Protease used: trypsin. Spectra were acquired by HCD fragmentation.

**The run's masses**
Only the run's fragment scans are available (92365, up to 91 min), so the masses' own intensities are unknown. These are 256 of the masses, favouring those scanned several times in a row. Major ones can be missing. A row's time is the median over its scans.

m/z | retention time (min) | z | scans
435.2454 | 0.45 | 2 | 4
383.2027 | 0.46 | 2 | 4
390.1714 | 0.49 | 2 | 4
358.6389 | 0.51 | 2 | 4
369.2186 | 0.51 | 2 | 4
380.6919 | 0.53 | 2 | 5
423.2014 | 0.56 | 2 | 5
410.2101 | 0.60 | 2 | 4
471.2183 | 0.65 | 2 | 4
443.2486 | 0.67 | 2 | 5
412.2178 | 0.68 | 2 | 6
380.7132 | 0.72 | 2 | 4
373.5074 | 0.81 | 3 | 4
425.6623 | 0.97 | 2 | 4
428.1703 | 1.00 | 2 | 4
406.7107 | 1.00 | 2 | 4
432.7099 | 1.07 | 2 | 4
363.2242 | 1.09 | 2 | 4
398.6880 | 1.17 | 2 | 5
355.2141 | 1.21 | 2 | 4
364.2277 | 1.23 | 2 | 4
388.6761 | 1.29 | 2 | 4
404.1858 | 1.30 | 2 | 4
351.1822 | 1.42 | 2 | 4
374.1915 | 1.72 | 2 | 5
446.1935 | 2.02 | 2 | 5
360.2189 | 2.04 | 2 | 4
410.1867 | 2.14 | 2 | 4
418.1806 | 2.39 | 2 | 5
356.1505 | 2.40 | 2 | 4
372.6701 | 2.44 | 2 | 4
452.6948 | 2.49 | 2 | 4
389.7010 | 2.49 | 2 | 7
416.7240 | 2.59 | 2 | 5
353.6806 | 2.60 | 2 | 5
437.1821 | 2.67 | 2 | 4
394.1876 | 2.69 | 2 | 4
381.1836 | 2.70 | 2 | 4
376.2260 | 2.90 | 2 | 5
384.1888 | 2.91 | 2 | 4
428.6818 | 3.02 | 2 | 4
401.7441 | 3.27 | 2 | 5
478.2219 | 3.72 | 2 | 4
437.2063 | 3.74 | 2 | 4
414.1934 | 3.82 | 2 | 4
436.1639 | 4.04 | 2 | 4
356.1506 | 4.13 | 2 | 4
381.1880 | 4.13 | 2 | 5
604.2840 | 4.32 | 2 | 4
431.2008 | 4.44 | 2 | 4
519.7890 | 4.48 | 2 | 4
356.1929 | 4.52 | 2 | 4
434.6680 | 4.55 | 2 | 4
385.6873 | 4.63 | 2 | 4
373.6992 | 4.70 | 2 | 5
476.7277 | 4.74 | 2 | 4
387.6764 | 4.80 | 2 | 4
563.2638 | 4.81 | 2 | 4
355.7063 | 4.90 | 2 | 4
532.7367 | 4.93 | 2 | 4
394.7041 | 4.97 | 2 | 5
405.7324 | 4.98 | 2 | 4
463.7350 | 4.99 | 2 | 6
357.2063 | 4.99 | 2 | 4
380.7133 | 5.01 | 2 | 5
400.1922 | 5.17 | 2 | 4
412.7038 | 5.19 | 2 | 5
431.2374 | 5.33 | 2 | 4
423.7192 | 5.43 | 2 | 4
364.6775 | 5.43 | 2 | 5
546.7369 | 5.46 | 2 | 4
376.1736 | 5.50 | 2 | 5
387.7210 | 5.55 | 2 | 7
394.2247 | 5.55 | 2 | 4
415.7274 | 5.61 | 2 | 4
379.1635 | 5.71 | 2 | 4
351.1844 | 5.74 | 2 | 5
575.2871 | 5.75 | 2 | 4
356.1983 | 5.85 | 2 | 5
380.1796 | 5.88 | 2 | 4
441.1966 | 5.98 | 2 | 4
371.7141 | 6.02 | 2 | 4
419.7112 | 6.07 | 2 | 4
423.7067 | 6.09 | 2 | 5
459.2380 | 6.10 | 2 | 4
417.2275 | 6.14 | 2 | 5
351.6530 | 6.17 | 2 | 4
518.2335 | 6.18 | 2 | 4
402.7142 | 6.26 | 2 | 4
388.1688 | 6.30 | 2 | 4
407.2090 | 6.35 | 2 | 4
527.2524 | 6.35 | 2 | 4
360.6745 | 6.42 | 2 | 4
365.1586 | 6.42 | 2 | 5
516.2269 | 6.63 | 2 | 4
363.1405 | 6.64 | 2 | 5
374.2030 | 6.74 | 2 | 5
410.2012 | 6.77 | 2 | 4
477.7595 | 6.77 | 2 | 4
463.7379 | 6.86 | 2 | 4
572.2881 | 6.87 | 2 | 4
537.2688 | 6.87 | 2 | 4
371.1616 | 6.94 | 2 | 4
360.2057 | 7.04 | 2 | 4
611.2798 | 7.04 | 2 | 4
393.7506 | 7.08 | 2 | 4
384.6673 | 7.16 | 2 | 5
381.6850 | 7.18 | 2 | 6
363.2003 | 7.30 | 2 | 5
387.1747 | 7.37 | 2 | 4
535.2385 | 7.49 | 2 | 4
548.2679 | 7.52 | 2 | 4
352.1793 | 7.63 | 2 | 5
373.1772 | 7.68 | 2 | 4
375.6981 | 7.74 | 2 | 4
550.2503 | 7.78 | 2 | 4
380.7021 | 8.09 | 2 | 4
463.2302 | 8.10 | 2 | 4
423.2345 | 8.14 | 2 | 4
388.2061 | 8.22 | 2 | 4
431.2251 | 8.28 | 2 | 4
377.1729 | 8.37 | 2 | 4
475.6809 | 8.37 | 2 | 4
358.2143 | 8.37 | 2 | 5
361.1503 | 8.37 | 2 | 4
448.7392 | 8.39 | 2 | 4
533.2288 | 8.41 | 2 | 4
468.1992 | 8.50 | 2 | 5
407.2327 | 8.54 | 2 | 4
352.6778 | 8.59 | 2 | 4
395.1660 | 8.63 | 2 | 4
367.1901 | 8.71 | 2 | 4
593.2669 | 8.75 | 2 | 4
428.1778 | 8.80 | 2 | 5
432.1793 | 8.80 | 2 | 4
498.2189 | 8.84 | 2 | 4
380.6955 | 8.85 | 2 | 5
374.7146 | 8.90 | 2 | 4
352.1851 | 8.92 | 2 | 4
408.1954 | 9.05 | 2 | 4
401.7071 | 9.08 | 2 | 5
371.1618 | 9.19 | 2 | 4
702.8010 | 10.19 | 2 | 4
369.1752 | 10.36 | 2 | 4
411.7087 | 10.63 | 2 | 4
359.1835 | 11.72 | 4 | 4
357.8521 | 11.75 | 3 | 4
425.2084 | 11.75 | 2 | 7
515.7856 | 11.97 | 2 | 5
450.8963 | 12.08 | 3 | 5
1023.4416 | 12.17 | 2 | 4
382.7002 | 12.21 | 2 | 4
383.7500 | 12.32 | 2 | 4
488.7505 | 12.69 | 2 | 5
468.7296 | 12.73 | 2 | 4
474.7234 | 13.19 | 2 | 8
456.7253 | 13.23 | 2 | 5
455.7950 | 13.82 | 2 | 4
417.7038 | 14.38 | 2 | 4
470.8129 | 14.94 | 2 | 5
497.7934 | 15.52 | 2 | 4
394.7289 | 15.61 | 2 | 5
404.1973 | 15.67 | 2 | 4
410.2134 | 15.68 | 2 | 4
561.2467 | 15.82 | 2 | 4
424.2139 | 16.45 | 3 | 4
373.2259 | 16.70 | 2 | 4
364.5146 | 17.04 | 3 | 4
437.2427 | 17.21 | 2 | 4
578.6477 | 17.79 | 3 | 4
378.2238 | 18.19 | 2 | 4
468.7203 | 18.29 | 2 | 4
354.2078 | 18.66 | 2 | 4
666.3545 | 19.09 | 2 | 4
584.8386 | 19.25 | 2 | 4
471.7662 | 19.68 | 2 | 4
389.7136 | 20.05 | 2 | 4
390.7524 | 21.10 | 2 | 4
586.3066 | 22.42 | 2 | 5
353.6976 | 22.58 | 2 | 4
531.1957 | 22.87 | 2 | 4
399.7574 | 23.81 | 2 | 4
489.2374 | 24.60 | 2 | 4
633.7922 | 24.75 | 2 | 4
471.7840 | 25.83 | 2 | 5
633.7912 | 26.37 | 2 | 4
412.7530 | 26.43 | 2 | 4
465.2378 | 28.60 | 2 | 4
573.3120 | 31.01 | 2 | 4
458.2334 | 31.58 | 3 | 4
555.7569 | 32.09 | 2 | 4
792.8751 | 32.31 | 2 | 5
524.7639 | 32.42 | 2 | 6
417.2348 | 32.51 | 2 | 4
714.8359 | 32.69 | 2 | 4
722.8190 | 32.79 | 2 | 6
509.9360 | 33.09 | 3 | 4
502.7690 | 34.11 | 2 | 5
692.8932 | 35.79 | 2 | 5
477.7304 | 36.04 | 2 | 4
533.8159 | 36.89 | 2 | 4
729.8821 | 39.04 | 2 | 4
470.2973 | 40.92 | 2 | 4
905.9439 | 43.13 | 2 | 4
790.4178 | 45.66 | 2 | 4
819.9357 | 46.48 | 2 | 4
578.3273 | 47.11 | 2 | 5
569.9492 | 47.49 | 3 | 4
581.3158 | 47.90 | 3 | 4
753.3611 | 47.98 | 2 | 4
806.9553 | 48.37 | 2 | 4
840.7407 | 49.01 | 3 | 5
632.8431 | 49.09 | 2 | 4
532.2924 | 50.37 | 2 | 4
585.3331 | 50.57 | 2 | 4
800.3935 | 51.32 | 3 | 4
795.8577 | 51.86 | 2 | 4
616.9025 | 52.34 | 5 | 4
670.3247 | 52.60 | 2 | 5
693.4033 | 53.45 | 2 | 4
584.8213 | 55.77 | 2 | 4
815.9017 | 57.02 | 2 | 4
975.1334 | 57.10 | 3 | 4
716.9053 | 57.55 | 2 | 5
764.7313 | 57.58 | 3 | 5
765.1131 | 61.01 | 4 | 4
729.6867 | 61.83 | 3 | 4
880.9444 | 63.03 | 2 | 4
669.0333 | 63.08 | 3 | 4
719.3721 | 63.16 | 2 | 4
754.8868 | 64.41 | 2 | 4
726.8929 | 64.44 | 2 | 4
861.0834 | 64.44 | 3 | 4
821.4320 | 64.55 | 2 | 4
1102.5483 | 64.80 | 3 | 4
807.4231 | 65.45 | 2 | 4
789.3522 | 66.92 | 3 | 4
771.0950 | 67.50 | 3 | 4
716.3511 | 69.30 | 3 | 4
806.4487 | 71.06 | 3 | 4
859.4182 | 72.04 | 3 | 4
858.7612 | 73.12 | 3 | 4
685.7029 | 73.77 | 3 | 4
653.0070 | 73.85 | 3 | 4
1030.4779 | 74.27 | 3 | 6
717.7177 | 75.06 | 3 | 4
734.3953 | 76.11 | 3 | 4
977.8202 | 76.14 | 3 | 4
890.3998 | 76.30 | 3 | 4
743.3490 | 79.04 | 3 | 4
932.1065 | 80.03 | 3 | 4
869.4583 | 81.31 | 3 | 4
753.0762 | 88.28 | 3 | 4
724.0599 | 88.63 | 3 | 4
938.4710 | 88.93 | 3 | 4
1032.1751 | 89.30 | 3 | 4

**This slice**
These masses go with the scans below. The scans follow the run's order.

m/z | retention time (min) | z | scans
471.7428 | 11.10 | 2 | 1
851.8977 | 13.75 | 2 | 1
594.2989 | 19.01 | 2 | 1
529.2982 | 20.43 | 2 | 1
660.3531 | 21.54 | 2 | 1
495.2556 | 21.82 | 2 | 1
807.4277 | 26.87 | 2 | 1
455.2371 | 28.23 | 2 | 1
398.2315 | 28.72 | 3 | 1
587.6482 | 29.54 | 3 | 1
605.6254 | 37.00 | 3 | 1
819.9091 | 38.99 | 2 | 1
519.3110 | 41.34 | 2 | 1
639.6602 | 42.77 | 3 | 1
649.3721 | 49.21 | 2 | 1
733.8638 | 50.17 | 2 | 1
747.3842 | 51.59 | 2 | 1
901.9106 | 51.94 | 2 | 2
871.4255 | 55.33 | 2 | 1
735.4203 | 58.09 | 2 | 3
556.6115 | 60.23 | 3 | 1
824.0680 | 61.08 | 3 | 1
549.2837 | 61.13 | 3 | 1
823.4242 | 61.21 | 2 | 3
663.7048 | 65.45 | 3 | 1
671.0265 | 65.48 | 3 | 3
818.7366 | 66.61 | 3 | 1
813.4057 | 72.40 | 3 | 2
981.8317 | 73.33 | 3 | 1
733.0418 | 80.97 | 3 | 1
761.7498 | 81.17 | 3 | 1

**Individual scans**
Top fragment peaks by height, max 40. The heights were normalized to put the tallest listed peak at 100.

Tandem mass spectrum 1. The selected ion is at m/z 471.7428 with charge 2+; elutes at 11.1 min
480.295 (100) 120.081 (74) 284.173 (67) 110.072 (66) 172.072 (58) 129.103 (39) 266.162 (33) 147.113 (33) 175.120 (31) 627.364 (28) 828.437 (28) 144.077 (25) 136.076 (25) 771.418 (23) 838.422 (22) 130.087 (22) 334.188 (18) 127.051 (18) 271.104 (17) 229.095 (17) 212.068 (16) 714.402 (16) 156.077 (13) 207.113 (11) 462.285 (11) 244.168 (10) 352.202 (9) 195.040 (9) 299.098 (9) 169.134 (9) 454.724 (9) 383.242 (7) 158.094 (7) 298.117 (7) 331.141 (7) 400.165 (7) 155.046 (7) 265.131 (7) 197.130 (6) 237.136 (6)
Peptide candidates:
1. NGGSFPVHK [high]
Fragment matches: {"immonium H": 110.072, "immonium F": 120.081, "y1-H2O": 129.103, "y1-NH3": 130.087, "a2": 144.077, "y1": 147.113, "b2-NH3": 155.046, "internal PV-CO": 169.134, "b2": 172.072, "internal PV": 197.130, "b3-NH3": 212.068, "b3": 229.095, "internal VH": 237.136, "y2-H2O": 266.162, "y2": 284.173, "b4-H2O": 298.117, "b4-NH3": 299.098, "internal PVH": 334.188, "y3": 383.242, "y4-H2O": 462.285, "y4": 480.295, "y5": 627.364, "y6": 714.402, "y7": 771.418, "y8": 828.437}

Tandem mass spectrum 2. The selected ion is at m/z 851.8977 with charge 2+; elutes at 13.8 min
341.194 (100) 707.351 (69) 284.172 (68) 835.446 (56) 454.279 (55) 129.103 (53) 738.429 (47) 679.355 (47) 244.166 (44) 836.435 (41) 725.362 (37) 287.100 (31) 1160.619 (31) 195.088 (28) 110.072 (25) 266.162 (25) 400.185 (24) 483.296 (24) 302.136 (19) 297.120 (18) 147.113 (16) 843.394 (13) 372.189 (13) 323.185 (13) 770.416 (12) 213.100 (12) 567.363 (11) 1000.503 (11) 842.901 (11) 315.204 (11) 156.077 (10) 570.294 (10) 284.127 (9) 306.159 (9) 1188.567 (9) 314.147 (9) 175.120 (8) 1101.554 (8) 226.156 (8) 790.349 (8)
Peptide candidates:
1. QGQSNSTTEGETPAAPK [high]
Fragment matches: {"y1-H2O": 129.103, "y1": 147.113, "y2-H2O": 226.156, "y2": 244.166, "b3-NH3": 297.120, "b3": 314.147, "y3": 315.204, "y5": 483.296, "y8": 770.416, "parent-H2O++": 842.901, "parent-NH3++": 843.394, "y10": 1000.503, "y11": 1101.554}

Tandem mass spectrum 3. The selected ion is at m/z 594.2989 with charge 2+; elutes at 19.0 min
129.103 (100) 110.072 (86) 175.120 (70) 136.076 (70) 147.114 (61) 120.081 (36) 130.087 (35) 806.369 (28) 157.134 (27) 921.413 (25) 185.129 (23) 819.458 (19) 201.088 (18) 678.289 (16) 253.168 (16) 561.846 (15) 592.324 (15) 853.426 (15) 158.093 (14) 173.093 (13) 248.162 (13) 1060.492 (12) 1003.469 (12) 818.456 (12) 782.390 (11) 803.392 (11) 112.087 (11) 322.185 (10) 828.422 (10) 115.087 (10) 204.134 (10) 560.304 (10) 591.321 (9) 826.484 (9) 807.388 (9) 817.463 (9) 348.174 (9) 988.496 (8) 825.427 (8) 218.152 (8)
Peptide candidates:
1. ALAENEGDGIAK [fairly high]
Fragment matches: {"y1-H2O": 129.103, "y1-NH3": 130.087, "y1": 147.114, "a2": 157.134, "b2": 185.129, "y2": 218.152, "y6": 560.304, "y8": 803.392, "y10": 1003.469}

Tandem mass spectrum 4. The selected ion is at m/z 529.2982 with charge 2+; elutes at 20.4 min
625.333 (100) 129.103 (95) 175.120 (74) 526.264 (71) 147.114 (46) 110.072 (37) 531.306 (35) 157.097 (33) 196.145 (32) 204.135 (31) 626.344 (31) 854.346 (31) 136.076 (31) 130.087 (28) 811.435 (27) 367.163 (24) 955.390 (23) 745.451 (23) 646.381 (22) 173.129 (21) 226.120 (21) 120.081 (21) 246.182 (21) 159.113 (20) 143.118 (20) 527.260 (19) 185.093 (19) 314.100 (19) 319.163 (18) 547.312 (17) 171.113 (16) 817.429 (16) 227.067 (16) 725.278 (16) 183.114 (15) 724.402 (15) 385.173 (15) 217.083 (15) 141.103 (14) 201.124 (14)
Peptide candidates:
1. QPSLSIIDGK [high]
Fragment matches: {"y1-H2O": 129.103, "y1-NH3": 130.087, "y1": 147.114, "y2": 204.135, "b2": 226.120, "y3": 319.163, "y7": 745.451}
Likely interfering peptide: EDSVVSTYR (2+), giving y1 175.120, y4 526.264, y5 625.333, y6 724.402, y7 811.435

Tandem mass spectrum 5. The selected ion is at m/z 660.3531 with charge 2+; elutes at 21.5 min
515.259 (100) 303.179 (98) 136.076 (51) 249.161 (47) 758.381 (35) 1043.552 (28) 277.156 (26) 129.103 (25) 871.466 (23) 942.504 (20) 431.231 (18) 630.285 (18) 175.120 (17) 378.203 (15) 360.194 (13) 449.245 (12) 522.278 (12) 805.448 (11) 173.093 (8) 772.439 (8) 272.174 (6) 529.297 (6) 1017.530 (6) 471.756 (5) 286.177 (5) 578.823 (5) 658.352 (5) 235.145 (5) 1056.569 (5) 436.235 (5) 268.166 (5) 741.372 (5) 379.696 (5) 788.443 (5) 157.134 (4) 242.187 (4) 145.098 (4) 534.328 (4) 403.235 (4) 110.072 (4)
Peptide candidates:
1. YLTAIKDPDQR [high]
Fragment matches: {"immonium Y": 136.076, "internal TA-CO": 145.098, "internal TA": 173.093, "y1": 175.120, "internal IK": 242.187, "a2": 249.161, "internal LTA-H2O": 268.166, "b2": 277.156, "internal LTA": 286.177, "y2": 303.179, "b3-H2O": 360.194, "b3": 378.203, "y6++": 379.696, "b4-H2O": 431.231, "y7++": 436.235, "b4": 449.245, "y8++": 471.756, "y4": 515.259, "y9++": 522.278, "y10++": 578.823, "y5": 630.285, "y6": 758.381, "b7": 805.448, "y7": 871.466, "y8": 942.504, "b9": 1017.530, "y9": 1043.552}

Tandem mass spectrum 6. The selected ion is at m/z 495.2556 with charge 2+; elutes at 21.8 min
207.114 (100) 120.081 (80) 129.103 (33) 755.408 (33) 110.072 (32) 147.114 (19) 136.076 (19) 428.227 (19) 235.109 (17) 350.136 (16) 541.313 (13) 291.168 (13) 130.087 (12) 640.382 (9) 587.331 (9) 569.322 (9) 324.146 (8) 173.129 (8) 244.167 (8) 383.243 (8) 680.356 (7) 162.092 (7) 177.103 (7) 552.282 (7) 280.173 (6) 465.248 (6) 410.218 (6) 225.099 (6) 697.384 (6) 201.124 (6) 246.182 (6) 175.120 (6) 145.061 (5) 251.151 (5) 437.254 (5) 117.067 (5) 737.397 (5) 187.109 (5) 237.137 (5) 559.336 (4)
Peptide candidates:
1. SFDVLHSGK [high]
Fragment matches: {"immonium H": 110.072, "internal SG-CO": 117.067, "immonium F": 120.081, "y1-H2O": 129.103, "y1-NH3": 130.087, "internal SG": 145.061, "y1": 147.114, "y2-NH3": 187.109, "a2": 207.114, "internal HS": 225.099, "b2": 235.109, "internal LH": 251.151, "y3": 291.168, "b3": 350.136, "y4-H2O": 410.218, "y4": 428.227, "internal VLHS": 437.254, "internal DVLH": 465.248, "y5": 541.313, "y6": 640.382, "y7-H2O": 737.397, "y7": 755.408}

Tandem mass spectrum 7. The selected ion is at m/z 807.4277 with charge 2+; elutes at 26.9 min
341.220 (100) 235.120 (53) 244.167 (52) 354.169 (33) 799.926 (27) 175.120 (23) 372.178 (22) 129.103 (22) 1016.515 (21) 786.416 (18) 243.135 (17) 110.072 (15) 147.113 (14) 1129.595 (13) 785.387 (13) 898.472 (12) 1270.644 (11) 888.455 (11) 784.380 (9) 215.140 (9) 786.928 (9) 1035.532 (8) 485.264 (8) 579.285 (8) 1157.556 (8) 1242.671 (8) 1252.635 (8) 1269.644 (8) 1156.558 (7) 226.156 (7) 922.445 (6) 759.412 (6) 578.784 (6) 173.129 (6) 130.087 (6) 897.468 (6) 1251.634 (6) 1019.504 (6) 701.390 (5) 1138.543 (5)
Peptide candidates:
1. IEELLQEDQNVKR [high]
Fragment matches: {"y1": 175.120, "a2": 215.140, "b2": 243.135, "b3-H2O": 354.169, "b3": 372.178, "b4": 485.264, "y6": 759.412, "y7": 888.455, "y8": 1016.515, "y9": 1129.595}

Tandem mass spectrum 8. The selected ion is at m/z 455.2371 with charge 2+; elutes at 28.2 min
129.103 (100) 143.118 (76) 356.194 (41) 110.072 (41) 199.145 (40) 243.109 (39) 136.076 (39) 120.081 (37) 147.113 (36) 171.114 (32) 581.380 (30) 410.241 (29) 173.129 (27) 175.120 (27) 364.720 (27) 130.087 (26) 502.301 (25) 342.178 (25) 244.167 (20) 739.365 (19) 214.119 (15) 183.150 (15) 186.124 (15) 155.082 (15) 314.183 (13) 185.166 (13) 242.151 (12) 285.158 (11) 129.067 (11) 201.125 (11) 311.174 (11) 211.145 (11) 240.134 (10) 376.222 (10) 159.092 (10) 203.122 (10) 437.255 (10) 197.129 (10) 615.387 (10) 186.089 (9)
Peptide candidates:
1. GLTDFTQK [very low]
Fragment matches: {"immonium F": 120.081, "y1-H2O": 129.103, "y1-NH3": 130.087, "a2": 143.118, "y1": 147.113, "b2": 171.114, "a3": 244.167, "y3": 376.222, "y6": 739.365}

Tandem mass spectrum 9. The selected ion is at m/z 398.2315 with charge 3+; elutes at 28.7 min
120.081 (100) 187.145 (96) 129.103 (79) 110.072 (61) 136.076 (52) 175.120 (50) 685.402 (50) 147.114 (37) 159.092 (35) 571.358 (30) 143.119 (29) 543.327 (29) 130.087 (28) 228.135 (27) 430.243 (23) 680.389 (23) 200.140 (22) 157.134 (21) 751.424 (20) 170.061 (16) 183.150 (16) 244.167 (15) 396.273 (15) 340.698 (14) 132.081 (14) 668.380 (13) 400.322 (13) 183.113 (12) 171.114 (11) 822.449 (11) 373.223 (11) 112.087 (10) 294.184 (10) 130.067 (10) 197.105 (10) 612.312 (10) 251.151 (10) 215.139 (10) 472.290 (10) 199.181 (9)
Peptide candidates:
1. TINLAHLSAPR [high]
Fragment matches: {"immonium H": 110.072, "immonium R-NH3": 112.087, "y1": 175.120, "a2": 187.145, "b2": 215.139, "y6++": 340.698, "b7-H2O++": 373.223, "y4": 430.243, "y5": 543.327, "y6": 680.389, "y7": 751.424}

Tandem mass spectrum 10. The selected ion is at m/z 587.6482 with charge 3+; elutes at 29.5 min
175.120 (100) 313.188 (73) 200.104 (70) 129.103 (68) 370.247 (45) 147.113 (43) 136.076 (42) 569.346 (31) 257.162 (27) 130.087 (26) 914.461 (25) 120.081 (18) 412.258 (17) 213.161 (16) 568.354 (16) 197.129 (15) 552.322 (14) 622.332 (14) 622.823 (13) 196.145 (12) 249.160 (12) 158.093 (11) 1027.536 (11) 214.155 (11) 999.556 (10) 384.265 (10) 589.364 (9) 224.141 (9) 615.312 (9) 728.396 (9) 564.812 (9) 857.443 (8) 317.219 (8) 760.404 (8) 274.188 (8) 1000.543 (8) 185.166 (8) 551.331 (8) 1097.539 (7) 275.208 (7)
Peptide candidates:
1. QLYIDGEWREPVKK [fairly high]
Fragment matches: {"y1-H2O": 129.103, "y1-NH3": 130.087, "immonium Y": 136.076, "y1": 147.113, "a2": 214.155, "b2-H2O": 224.141, "y2": 275.208, "y9++": 564.812, "b5-H2O": 615.312, "y10++": 622.332, "y12++": 760.404}
Likely interfering peptide: RDELTLEGIK (2+), giving y3 317.219, b6 728.396, b7 857.443, b8 914.461

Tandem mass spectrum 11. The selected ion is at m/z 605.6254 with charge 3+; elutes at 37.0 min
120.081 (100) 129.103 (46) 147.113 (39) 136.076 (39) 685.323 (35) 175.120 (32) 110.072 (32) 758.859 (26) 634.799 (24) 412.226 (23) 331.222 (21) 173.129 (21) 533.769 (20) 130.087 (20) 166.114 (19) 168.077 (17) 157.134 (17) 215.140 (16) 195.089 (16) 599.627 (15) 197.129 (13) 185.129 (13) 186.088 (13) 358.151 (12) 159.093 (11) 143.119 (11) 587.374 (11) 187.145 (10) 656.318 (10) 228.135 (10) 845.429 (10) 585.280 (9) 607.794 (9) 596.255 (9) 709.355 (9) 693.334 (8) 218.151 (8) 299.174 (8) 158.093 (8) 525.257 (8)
Peptide candidates:
1. QGLFTSDQDLYTDRR [high]
Fragment matches: {"immonium F": 120.081, "immonium Y": 136.076, "a2": 158.093, "y2++": 166.114, "b2-H2O": 168.077, "y1": 175.120, "b2": 186.088, "b3": 299.174, "y2": 331.222, "y6++": 412.226, "y8-NH3++": 525.257, "y8++": 533.769, "parent-H2O+++": 599.627, "y10++": 634.799, "y11++": 685.323, "y5-NH3": 693.334, "y12++": 758.859}

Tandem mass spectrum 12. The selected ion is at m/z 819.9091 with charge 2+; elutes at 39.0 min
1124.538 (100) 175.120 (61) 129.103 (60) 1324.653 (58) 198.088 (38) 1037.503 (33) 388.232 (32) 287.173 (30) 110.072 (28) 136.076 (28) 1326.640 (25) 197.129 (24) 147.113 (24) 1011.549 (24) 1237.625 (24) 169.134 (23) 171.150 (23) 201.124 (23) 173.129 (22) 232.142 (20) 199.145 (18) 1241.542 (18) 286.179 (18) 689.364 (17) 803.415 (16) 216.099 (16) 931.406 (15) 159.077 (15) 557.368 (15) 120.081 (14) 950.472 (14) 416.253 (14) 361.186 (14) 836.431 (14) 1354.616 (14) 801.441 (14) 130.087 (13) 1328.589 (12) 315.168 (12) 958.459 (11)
Peptide candidates:
1. ASGVSISSNFTQVEGR [high]
Fragment matches: {"immonium F": 120.081, "b2": 159.077, "internal SI-CO": 173.129, "y1": 175.120, "b3-H2O": 198.088, "internal SI": 201.124, "b3": 216.099, "y2": 232.142, "a4": 287.173, "b4": 315.168, "y3": 361.186, "y6": 689.364, "y7": 836.431, "b10": 950.472, "y9": 1037.503, "y10": 1124.538, "y11": 1237.625, "y12": 1324.653}

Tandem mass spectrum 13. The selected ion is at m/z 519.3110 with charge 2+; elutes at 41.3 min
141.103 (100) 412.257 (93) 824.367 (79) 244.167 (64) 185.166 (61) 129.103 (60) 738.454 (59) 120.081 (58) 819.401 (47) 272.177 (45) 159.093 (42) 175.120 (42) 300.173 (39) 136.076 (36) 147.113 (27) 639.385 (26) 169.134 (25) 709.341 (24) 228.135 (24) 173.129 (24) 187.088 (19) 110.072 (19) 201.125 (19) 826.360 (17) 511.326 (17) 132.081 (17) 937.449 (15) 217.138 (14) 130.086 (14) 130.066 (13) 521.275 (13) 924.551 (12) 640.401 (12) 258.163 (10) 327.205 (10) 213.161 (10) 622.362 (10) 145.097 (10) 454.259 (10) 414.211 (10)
Peptide candidates:
1. IWVQVPAPK [high]
Fragment matches: {"y1-H2O": 129.103, "y1-NH3": 130.086, "y1": 147.113, "immonium W": 159.093, "y2": 244.167, "a2": 272.177, "b2": 300.173, "internal VQV": 327.205, "y4": 412.257, "y8-NH3++": 454.259, "y5": 511.326, "y6-NH3": 622.362, "y6": 639.385, "y7": 738.454}

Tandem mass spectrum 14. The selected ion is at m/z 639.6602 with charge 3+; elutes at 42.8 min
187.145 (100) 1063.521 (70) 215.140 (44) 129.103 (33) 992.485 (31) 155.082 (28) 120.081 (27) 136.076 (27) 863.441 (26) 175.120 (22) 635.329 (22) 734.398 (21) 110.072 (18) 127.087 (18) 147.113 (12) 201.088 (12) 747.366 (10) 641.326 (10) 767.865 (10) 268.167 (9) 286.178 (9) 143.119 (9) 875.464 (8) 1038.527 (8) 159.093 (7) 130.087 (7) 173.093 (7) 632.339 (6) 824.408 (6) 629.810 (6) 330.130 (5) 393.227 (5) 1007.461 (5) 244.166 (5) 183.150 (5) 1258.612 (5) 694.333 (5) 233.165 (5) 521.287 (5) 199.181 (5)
Peptide candidates:
1. GPIIFEGYYKDEVQTR picked at isotope +2 [high]
Fragment matches: {"immonium F": 120.081, "a2": 127.087, "immonium Y": 136.076, "b2": 155.082, "y1": 175.120, "b3": 268.167, "y10++": 629.810, "y5": 632.339, "y11++": 694.333, "y6": 747.366, "y12++": 767.865, "y13++": 824.408, "y7": 875.464, "y8": 1038.527, "y10": 1258.612}

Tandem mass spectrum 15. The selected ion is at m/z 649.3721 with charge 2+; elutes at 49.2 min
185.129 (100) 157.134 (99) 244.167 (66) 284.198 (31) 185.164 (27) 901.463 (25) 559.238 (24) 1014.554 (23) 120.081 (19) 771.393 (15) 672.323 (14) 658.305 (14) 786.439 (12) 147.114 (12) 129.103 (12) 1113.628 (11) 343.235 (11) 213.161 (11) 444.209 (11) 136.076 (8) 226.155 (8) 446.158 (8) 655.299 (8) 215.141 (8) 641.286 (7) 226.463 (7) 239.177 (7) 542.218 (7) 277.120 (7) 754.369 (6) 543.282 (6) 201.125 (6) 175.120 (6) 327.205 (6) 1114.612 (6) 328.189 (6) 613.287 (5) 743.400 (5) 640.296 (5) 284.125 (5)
Peptide candidates:
1. ALVLDSENLVPK [fairly high]
2. AIVLDSENLVPK [very low]
Fragment matches (best match): {"y1-H2O": 129.103, "y1": 147.114, "a2": 157.134, "b2": 185.129, "internal LV-CO": 185.164, "internal LV": 213.161, "y2-H2O": 226.155, "y2": 244.167, "b3": 284.198, "internal NLV": 327.205, "internal VLD": 328.189, "y3": 343.235, "internal SENL": 444.209, "y7": 786.439, "y8": 901.463, "y9": 1014.554, "y10": 1113.628}

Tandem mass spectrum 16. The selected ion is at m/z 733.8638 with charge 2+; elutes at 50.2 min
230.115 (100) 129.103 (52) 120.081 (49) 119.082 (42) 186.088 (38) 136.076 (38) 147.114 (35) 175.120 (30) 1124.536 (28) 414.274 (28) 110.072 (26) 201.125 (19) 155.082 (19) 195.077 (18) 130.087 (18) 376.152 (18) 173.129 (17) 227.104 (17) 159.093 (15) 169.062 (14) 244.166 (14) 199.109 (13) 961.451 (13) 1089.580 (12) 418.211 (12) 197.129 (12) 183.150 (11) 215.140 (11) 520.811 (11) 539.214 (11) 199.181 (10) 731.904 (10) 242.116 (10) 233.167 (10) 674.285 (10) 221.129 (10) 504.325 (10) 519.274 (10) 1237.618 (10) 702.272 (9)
Peptide candidates:
1. TQLPYDYYYLK [fairly high]
Fragment matches: {"y1-H2O": 129.103, "y1-NH3": 130.087, "immonium Y": 136.076, "y1": 147.114, "b2": 230.115, "internal PYD": 376.152, "internal PYDY": 539.214, "internal PYDYY": 702.272, "y8": 1124.536, "y9": 1237.618}

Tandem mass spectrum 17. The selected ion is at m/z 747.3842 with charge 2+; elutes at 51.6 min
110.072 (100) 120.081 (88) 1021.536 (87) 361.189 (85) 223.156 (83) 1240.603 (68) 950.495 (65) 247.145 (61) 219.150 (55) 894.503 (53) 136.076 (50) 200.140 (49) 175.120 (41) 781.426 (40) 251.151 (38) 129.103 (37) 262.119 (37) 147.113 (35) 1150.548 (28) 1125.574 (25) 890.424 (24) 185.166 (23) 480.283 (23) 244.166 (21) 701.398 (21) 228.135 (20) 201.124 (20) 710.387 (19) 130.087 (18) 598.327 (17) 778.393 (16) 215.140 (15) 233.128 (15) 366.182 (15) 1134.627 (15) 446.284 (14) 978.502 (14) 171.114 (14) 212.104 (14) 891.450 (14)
Peptide candidates:
1. VDGNDVLATYSAIR [fairly high]
Fragment matches: {"immonium Y": 136.076, "y1": 175.120, "y6": 710.387, "y7": 781.426, "y8": 894.503}

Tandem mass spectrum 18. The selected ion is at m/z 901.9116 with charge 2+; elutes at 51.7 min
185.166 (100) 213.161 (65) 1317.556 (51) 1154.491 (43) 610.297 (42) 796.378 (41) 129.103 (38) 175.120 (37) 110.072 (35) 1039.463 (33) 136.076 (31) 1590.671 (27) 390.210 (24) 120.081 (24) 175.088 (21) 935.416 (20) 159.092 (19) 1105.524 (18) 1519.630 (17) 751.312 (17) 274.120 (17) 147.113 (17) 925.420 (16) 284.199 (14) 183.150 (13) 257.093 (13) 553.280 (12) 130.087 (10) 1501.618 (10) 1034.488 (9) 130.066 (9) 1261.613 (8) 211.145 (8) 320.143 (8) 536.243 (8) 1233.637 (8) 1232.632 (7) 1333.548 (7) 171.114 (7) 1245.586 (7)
Peptide candidates:
1. VIAW[+15.9949]YDNEWGYSQR [medium]
Fragment matches: {"immonium Y": 136.076, "immonium W": 159.092, "y1": 175.120, "a2": 185.166, "b2": 213.161, "internal AW[+15.9949]": 274.120, "b3": 284.199, "y3": 390.210, "y4-NH3": 536.243, "y4": 553.280, "y5": 610.297, "y11-H2O++": 751.312, "y6": 796.378, "y7": 925.420, "y8": 1039.463, "y9": 1154.491, "y10": 1317.556, "y11-H2O": 1501.618, "y11": 1519.630, "y12": 1590.671}

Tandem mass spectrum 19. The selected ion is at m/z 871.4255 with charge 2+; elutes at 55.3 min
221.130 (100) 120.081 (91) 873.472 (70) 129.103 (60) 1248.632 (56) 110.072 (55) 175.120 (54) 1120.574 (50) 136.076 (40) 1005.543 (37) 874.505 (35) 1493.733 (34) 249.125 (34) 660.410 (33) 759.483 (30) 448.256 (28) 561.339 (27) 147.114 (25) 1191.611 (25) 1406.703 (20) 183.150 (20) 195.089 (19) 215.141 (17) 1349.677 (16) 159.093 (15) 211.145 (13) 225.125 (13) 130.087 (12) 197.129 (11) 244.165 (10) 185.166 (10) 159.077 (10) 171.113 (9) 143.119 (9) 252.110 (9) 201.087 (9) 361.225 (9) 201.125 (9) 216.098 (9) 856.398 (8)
Peptide candidates:
1. TFSGTGADMDVVISSVR [high]
Fragment matches: {"immonium F": 120.081, "internal GT": 159.077, "y1": 175.120, "internal IS": 201.125, "internal GTG": 216.098, "a2": 221.130, "b2": 249.125, "y3": 361.225, "y4": 448.256, "y5": 561.339, "y6": 660.410, "y7": 759.483, "y8": 874.505, "y9": 1005.543, "y10": 1120.574, "y11": 1191.611, "y12": 1248.632, "y13": 1349.677, "y14": 1406.703, "y15": 1493.733}

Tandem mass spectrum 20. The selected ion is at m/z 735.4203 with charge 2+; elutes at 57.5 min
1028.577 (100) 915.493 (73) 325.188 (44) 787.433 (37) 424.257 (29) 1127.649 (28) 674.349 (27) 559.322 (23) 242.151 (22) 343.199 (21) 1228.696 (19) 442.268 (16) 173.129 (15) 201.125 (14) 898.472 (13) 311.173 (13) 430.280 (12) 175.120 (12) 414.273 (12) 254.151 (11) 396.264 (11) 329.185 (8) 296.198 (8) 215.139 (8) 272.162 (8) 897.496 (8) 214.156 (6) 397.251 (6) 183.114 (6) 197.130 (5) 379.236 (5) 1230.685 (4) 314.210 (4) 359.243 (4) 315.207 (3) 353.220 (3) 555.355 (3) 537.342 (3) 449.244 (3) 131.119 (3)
Peptide candidates:
1. AGITVIQIDEAALR [high]
Fragment matches: {"internal TV-CO": 173.129, "y1": 175.120, "internal TV-H2O": 183.114, "internal IT-H2O": 197.130, "internal TV": 201.125, "a3": 214.156, "internal IT": 215.139, "b3": 242.151, "internal GIT-H2O": 254.151, "internal GIT": 272.162, "internal ITV-H2O": 296.198, "internal ITV": 314.210, "a4": 315.207, "b4-H2O": 325.188, "b4": 343.199, "y3": 359.243, "a5": 414.273, "b5-H2O": 424.257, "y4": 430.280, "b5": 442.268, "y8-H2O++": 449.244, "b6-H2O": 537.342, "b6": 555.355, "y5": 559.322, "y6": 674.349, "y7": 787.433, "y8-NH3": 898.472, "y8": 915.493, "y9": 1028.577, "y10": 1127.649, "y11": 1228.696}

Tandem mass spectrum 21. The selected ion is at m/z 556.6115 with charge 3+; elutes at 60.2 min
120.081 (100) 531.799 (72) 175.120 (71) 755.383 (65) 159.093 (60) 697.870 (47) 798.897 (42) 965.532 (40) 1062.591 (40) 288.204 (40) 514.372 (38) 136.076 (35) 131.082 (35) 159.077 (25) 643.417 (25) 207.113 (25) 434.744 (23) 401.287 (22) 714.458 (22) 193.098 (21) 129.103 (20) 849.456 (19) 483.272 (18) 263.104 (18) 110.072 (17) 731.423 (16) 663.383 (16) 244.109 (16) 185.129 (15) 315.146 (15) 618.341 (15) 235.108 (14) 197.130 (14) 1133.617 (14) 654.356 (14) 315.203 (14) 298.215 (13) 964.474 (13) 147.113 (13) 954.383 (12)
Peptide candidates:
1. ASDSANLDSAAELLLR + a sodium ion in place of a proton (+21.982 Da) (site open) [low]
2. ASDSANLDSAAELLIR with a sodium ion in place of a proton (+21.982 Da); the site is not settled [low]
Fragment matches (best match): {"a2": 131.082, "b2": 159.077, "y1": 175.120, "y2": 288.204, "y3": 401.287, "y4": 514.372, "y5": 643.417, "y12++": 654.356, "y13++": 697.870, "y6": 714.458, "y14++": 755.383, "y15++": 798.897, "b10": 954.383}

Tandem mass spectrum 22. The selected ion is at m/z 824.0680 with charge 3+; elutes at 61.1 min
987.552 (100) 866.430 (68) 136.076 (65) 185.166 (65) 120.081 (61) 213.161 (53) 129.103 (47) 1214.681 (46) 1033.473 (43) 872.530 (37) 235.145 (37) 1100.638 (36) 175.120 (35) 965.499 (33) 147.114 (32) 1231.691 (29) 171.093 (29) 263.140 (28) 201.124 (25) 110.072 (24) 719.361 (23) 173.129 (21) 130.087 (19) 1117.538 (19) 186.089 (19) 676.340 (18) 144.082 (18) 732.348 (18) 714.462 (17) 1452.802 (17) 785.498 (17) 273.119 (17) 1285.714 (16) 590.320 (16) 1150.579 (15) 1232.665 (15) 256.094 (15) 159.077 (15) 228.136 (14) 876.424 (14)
Peptide candidates:
1. LGPGM[+15.9949]M[+15.9949]ISVDLSSGQVFENTEVK [fairly high]
Fragment matches: {"immonium F": 120.081, "y1-H2O": 129.103, "y1-NH3": 130.087, "y1": 147.114, "internal SGQ": 273.119, "y5": 590.320, "y6": 719.361, "b7": 732.348, "y7": 866.430, "y8": 965.499, "b10": 1033.473, "y10": 1150.579}
Likely interfering peptide: ASDSANLDSAAELLLR (2+), giving b2 159.077, y1 175.120, y8 872.530, y9 987.552, y10 1100.638, y11 1214.681, y12 1285.714

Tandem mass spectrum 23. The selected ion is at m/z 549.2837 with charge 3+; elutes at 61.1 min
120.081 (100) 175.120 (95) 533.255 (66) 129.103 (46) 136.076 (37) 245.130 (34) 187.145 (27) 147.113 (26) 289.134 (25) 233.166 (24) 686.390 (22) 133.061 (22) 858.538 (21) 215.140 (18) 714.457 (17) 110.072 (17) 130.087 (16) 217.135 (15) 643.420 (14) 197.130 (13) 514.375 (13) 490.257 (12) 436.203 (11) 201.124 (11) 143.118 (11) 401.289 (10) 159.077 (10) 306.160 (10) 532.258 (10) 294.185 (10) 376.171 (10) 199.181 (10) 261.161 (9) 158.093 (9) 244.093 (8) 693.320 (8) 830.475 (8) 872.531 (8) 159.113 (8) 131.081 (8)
Peptide candidates:
1. ASDSANLDSAAELLLR [low]
2. ASDSANLDSAAELLIR [low]
Fragment matches (best match): {"a2": 131.081, "y1-NH3": 158.093, "b2": 159.077, "y1": 175.120, "y3": 401.289, "y4": 514.375, "y5": 643.420, "y6": 714.457, "y8": 872.531}

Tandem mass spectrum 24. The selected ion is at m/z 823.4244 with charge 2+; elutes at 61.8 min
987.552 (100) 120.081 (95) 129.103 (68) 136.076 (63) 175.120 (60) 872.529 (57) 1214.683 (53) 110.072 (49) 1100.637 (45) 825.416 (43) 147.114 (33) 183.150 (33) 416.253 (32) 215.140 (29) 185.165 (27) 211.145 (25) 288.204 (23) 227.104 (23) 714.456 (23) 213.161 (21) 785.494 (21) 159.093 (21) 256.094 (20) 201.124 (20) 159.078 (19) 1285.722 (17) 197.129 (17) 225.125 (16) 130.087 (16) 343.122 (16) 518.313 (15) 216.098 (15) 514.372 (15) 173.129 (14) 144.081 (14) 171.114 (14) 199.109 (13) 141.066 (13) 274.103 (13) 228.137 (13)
Peptide candidates:
1. ASDSANLDSAAELLLR [low]
2. ASDSANLDSAAELLIR [low]
Fragment matches (best match): {"b2-H2O": 141.066, "b2": 159.078, "y1": 175.120, "internal NL": 228.137, "b3-H2O": 256.094, "b3": 274.103, "y2": 288.204, "y4": 514.372, "y6": 714.456, "y7": 785.494, "y8": 872.529, "y9": 987.552, "y10": 1100.637, "y11": 1214.683, "y12": 1285.722}

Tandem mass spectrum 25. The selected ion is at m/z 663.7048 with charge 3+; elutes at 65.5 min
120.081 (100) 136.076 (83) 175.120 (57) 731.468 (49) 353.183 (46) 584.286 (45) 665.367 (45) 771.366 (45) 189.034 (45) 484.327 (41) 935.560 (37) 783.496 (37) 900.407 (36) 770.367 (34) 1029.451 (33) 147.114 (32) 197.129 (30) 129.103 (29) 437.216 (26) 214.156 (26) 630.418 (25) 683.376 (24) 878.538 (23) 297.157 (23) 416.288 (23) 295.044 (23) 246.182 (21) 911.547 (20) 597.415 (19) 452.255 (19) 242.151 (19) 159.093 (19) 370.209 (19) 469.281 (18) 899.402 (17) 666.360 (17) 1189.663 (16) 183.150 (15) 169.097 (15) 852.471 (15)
Peptide candidates:
1. QLQVVDVGGGTGFTTLGIVK [high]
Fragment matches: {"immonium F": 120.081, "y1-H2O": 129.103, "y1": 147.114, "a2": 214.156, "b2": 242.151, "y2": 246.182, "b3-NH3": 353.183, "b3": 370.209, "y4": 416.288, "b4-NH3": 452.255, "b4": 469.281, "y6": 630.418, "b6-H2O": 665.367, "b6": 683.376, "y7": 731.468, "y8": 878.538, "y9": 935.560, "y13-H2O": 1189.663}

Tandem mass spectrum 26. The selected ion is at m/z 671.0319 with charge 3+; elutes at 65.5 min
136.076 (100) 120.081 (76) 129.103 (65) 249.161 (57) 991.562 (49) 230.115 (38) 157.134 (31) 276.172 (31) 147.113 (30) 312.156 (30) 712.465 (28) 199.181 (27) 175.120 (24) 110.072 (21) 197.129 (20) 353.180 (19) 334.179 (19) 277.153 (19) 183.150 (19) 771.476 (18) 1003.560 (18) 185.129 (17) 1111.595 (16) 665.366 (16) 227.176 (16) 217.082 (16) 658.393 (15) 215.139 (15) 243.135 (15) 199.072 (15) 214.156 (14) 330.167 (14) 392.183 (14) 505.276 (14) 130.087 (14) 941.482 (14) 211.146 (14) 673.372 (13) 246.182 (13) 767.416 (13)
Peptide candidates:
1. QLQVVDVGGGTGFTTLGIVK and a sodium ion in place of a proton (+21.982 Da), position not fixed by the fragments [very low]
Fragment matches: {"immonium F": 120.081, "y1-H2O": 129.103, "y1-NH3": 130.087, "y1": 147.113, "a2": 214.156, "y2": 246.182, "b3-NH3": 353.180, "parent-NH3+++": 665.366}

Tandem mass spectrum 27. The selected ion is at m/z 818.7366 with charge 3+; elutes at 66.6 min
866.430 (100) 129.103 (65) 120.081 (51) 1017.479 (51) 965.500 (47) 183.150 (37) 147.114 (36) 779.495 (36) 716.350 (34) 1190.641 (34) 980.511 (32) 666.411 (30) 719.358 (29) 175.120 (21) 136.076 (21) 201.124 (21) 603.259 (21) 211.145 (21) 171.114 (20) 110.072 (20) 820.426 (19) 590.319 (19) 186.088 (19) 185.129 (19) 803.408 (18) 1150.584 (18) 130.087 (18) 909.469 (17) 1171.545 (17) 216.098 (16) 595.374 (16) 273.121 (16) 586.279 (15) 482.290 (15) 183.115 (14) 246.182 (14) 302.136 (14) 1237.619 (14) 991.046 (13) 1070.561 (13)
Relative to scan 22, the neutral mass is about 15.99 Da lighter. The peaks in common include scan 22's y1, y5, y6, y7, y8 and y10. Moved by the same mass: that scan's b7 to 716.350, b10 to 1017.479.
Peptide candidates:
1. LGPGMM[+15.9949]ISVDLSSGQVFENTEVK [medium]
2. LGPGM[+15.9949]MISVDLSSGQVFENTEVK [very low]
Fragment matches (best match): {"immonium F": 120.081, "y1-H2O": 129.103, "y1-NH3": 130.087, "y1": 147.114, "b2": 171.114, "internal IS-H2O": 183.115, "internal GQ": 186.088, "internal IS": 201.124, "internal NT": 216.098, "y2": 246.182, "internal SGQ": 273.121, "internal SVD": 302.136, "y5": 590.319, "b7": 716.350, "y6": 719.358, "y7": 866.430, "y8": 965.500, "b10": 1017.479, "y10": 1150.584, "y11": 1237.619}

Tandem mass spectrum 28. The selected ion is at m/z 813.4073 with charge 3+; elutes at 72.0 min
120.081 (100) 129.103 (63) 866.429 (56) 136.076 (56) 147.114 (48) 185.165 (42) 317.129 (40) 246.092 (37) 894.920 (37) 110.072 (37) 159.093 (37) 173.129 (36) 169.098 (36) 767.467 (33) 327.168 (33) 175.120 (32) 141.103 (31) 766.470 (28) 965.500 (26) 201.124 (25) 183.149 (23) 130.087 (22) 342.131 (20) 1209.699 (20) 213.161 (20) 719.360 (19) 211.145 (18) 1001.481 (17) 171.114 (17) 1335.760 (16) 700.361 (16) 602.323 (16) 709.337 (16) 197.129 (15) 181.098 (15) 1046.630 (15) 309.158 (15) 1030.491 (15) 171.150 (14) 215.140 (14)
Compared with scan 22, this peptide measures about 31.98 Da lighter. The peaks in common include scan 22's y1, y6, y7 and y8. Moved by the same mass: scan 22's b7 to 700.361, b10 to 1001.481.
Peptide candidates:
1. LGPGMMISVDLSSGQVFENTEVK [fairly high]
Fragment matches: {"immonium F": 120.081, "y1-H2O": 129.103, "y1-NH3": 130.087, "y1": 147.114, "b2": 171.114, "b7": 700.361, "y6": 719.360, "y7": 866.429, "y8": 965.500, "b10": 1001.481}

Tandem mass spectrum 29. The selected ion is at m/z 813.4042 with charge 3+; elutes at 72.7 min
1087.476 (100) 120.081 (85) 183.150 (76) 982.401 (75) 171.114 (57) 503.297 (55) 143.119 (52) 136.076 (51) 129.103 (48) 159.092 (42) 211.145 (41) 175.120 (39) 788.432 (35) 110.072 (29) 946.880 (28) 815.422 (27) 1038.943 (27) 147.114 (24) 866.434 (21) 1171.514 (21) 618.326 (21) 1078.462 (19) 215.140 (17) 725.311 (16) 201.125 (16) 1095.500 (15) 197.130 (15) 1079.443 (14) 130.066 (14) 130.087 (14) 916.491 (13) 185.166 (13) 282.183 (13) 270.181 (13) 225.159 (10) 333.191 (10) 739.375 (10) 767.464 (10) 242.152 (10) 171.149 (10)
Same precursor as scan 28. Shared peaks include scan 28's b2, y1 and y7.
Peptide candidates:
1. LGPGMMISVDLSSGQVFENTEVK [low]
Fragment matches: {"immonium F": 120.081, "y1-H2O": 129.103, "y1-NH3": 130.087, "a2": 143.119, "y1": 147.114, "b2": 171.114, "y7": 866.434}

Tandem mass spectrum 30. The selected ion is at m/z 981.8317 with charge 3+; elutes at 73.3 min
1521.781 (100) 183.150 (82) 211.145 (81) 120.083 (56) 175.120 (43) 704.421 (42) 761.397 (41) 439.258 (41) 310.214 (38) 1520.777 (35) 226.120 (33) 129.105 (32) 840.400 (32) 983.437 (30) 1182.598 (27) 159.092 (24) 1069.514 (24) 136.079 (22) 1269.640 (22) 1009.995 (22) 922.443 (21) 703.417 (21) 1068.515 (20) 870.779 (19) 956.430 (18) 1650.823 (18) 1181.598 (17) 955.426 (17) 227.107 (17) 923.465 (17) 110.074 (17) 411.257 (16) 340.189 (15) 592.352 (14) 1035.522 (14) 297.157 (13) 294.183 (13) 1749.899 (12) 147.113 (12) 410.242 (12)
Peptide candidates:
1. VSFPPVQAVPSFPSSFPHLFSGNDNIR [low]
Fragment matches: {"immonium H": 110.074, "immonium F": 120.083, "y1": 175.120, "y24+++": 870.779, "y8": 922.443, "y18++": 1009.995, "y9": 1035.522, "y11": 1269.640}

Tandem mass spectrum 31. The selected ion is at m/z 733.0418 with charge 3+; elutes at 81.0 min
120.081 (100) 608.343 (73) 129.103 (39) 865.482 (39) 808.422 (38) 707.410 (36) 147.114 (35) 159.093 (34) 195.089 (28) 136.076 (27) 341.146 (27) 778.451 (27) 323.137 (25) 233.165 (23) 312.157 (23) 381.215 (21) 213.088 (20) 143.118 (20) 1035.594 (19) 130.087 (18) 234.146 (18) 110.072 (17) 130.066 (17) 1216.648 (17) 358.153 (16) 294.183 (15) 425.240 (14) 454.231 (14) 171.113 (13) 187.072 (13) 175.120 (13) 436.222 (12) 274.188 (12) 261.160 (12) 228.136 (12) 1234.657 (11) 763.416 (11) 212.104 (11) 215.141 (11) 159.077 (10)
Peptide candidates:
1. ATNFLLGGWWSGVPSLSYNK [low]
Fragment matches: {"immonium F": 120.081, "y1-H2O": 129.103, "y1-NH3": 130.087, "immonium Y": 136.076, "y1": 147.114, "immonium W": 159.093, "internal LGG": 228.136, "y2": 261.160, "y7": 808.422}

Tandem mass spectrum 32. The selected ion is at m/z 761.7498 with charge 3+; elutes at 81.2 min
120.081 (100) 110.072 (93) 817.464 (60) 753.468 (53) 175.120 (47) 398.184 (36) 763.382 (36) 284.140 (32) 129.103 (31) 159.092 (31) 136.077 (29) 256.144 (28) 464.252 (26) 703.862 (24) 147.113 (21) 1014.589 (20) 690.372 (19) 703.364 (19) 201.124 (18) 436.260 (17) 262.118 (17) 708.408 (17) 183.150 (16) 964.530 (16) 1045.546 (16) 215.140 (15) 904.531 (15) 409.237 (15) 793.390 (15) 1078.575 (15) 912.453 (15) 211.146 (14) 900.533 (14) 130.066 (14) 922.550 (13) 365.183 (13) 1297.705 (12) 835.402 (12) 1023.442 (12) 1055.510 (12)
Peptide candidates:
1. QPVGVVGAITPWNFPLAM[+15.9949]ITR [fairly high]
Fragment matches: {"immonium F": 120.081, "immonium W": 159.092, "y1": 175.120, "b4-NH3": 365.183, "internal PWN": 398.184, "y7++": 409.237, "b5-NH3": 464.252, "b8": 708.408, "y7-CH4SO": 753.468, "y7": 817.464, "y8-CH4SO": 900.533, "b10-H2O": 904.531, "b10": 922.550, "y8": 964.530, "y9": 1078.575, "y11-CH4SO": 1297.705}

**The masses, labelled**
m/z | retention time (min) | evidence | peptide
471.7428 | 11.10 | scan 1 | NGGSFPVHK
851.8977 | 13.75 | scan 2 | QGQSNSTTEGETPAAPK
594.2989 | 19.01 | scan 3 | ALAENEGDGIAK
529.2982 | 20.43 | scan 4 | QPSLSIIDGK
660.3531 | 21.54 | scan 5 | YLTAIKDPDQR
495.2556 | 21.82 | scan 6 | SFDVLHSGK
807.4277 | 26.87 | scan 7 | IEELLQEDQNVKR
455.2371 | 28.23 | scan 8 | GLTDFTQK (only a guess)
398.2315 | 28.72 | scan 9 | TINLAHLSAPR
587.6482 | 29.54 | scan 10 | QLYIDGEWREPVKK
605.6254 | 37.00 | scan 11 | QGLFTSDQDLYTDRR
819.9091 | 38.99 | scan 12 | ASGVSISSNFTQVEGR
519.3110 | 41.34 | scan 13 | IWVQVPAPK
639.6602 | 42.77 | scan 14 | GPIIFEGYYKDEVQTR picked at isotope +2
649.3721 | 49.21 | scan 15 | ALVLDSENLVPK
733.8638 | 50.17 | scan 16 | TQLPYDYYYLK
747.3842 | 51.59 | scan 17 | VDGNDVLATYSAIR
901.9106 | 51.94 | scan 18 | VIAW[+15.9949]YDNEWGYSQR (uncertain)
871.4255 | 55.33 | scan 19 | TFSGTGADMDVVISSVR
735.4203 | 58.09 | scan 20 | AGITVIQIDEAALR
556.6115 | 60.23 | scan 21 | ASDSANLDSAAELLLR with a sodium ion in place of a proton (+21.982 Da) (unlocalised) (I or L uncertain)
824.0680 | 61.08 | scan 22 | LGPGM[+15.9949]M[+15.9949]ISVDLSSGQVFENTEVK
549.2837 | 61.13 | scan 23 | ASDSANLDSAAELLLR (I or L uncertain)
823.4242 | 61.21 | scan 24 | ASDSANLDSAAELLLR (I or L uncertain)
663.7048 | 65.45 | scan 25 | QLQVVDVGGGTGFTTLGIVK
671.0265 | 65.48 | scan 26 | QLQVVDVGGGTGFTTLGIVK with a sodium ion in place of a proton (+21.982 Da); the site is not settled (only a guess)
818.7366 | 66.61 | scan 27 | LGPGMM[+15.9949]ISVDLSSGQVFENTEVK (site uncertain)
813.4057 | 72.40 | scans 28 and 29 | LGPGMMISVDLSSGQVFENTEVK
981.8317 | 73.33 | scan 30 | VSFPPVQAVPSFPSSFPHLFSGNDNIR (uncertain)
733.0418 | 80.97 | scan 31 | ATNFLLGGWWSGVPSLSYNK (uncertain)
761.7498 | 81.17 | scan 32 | QPVGVVGAITPWNFPLAM[+15.9949]ITR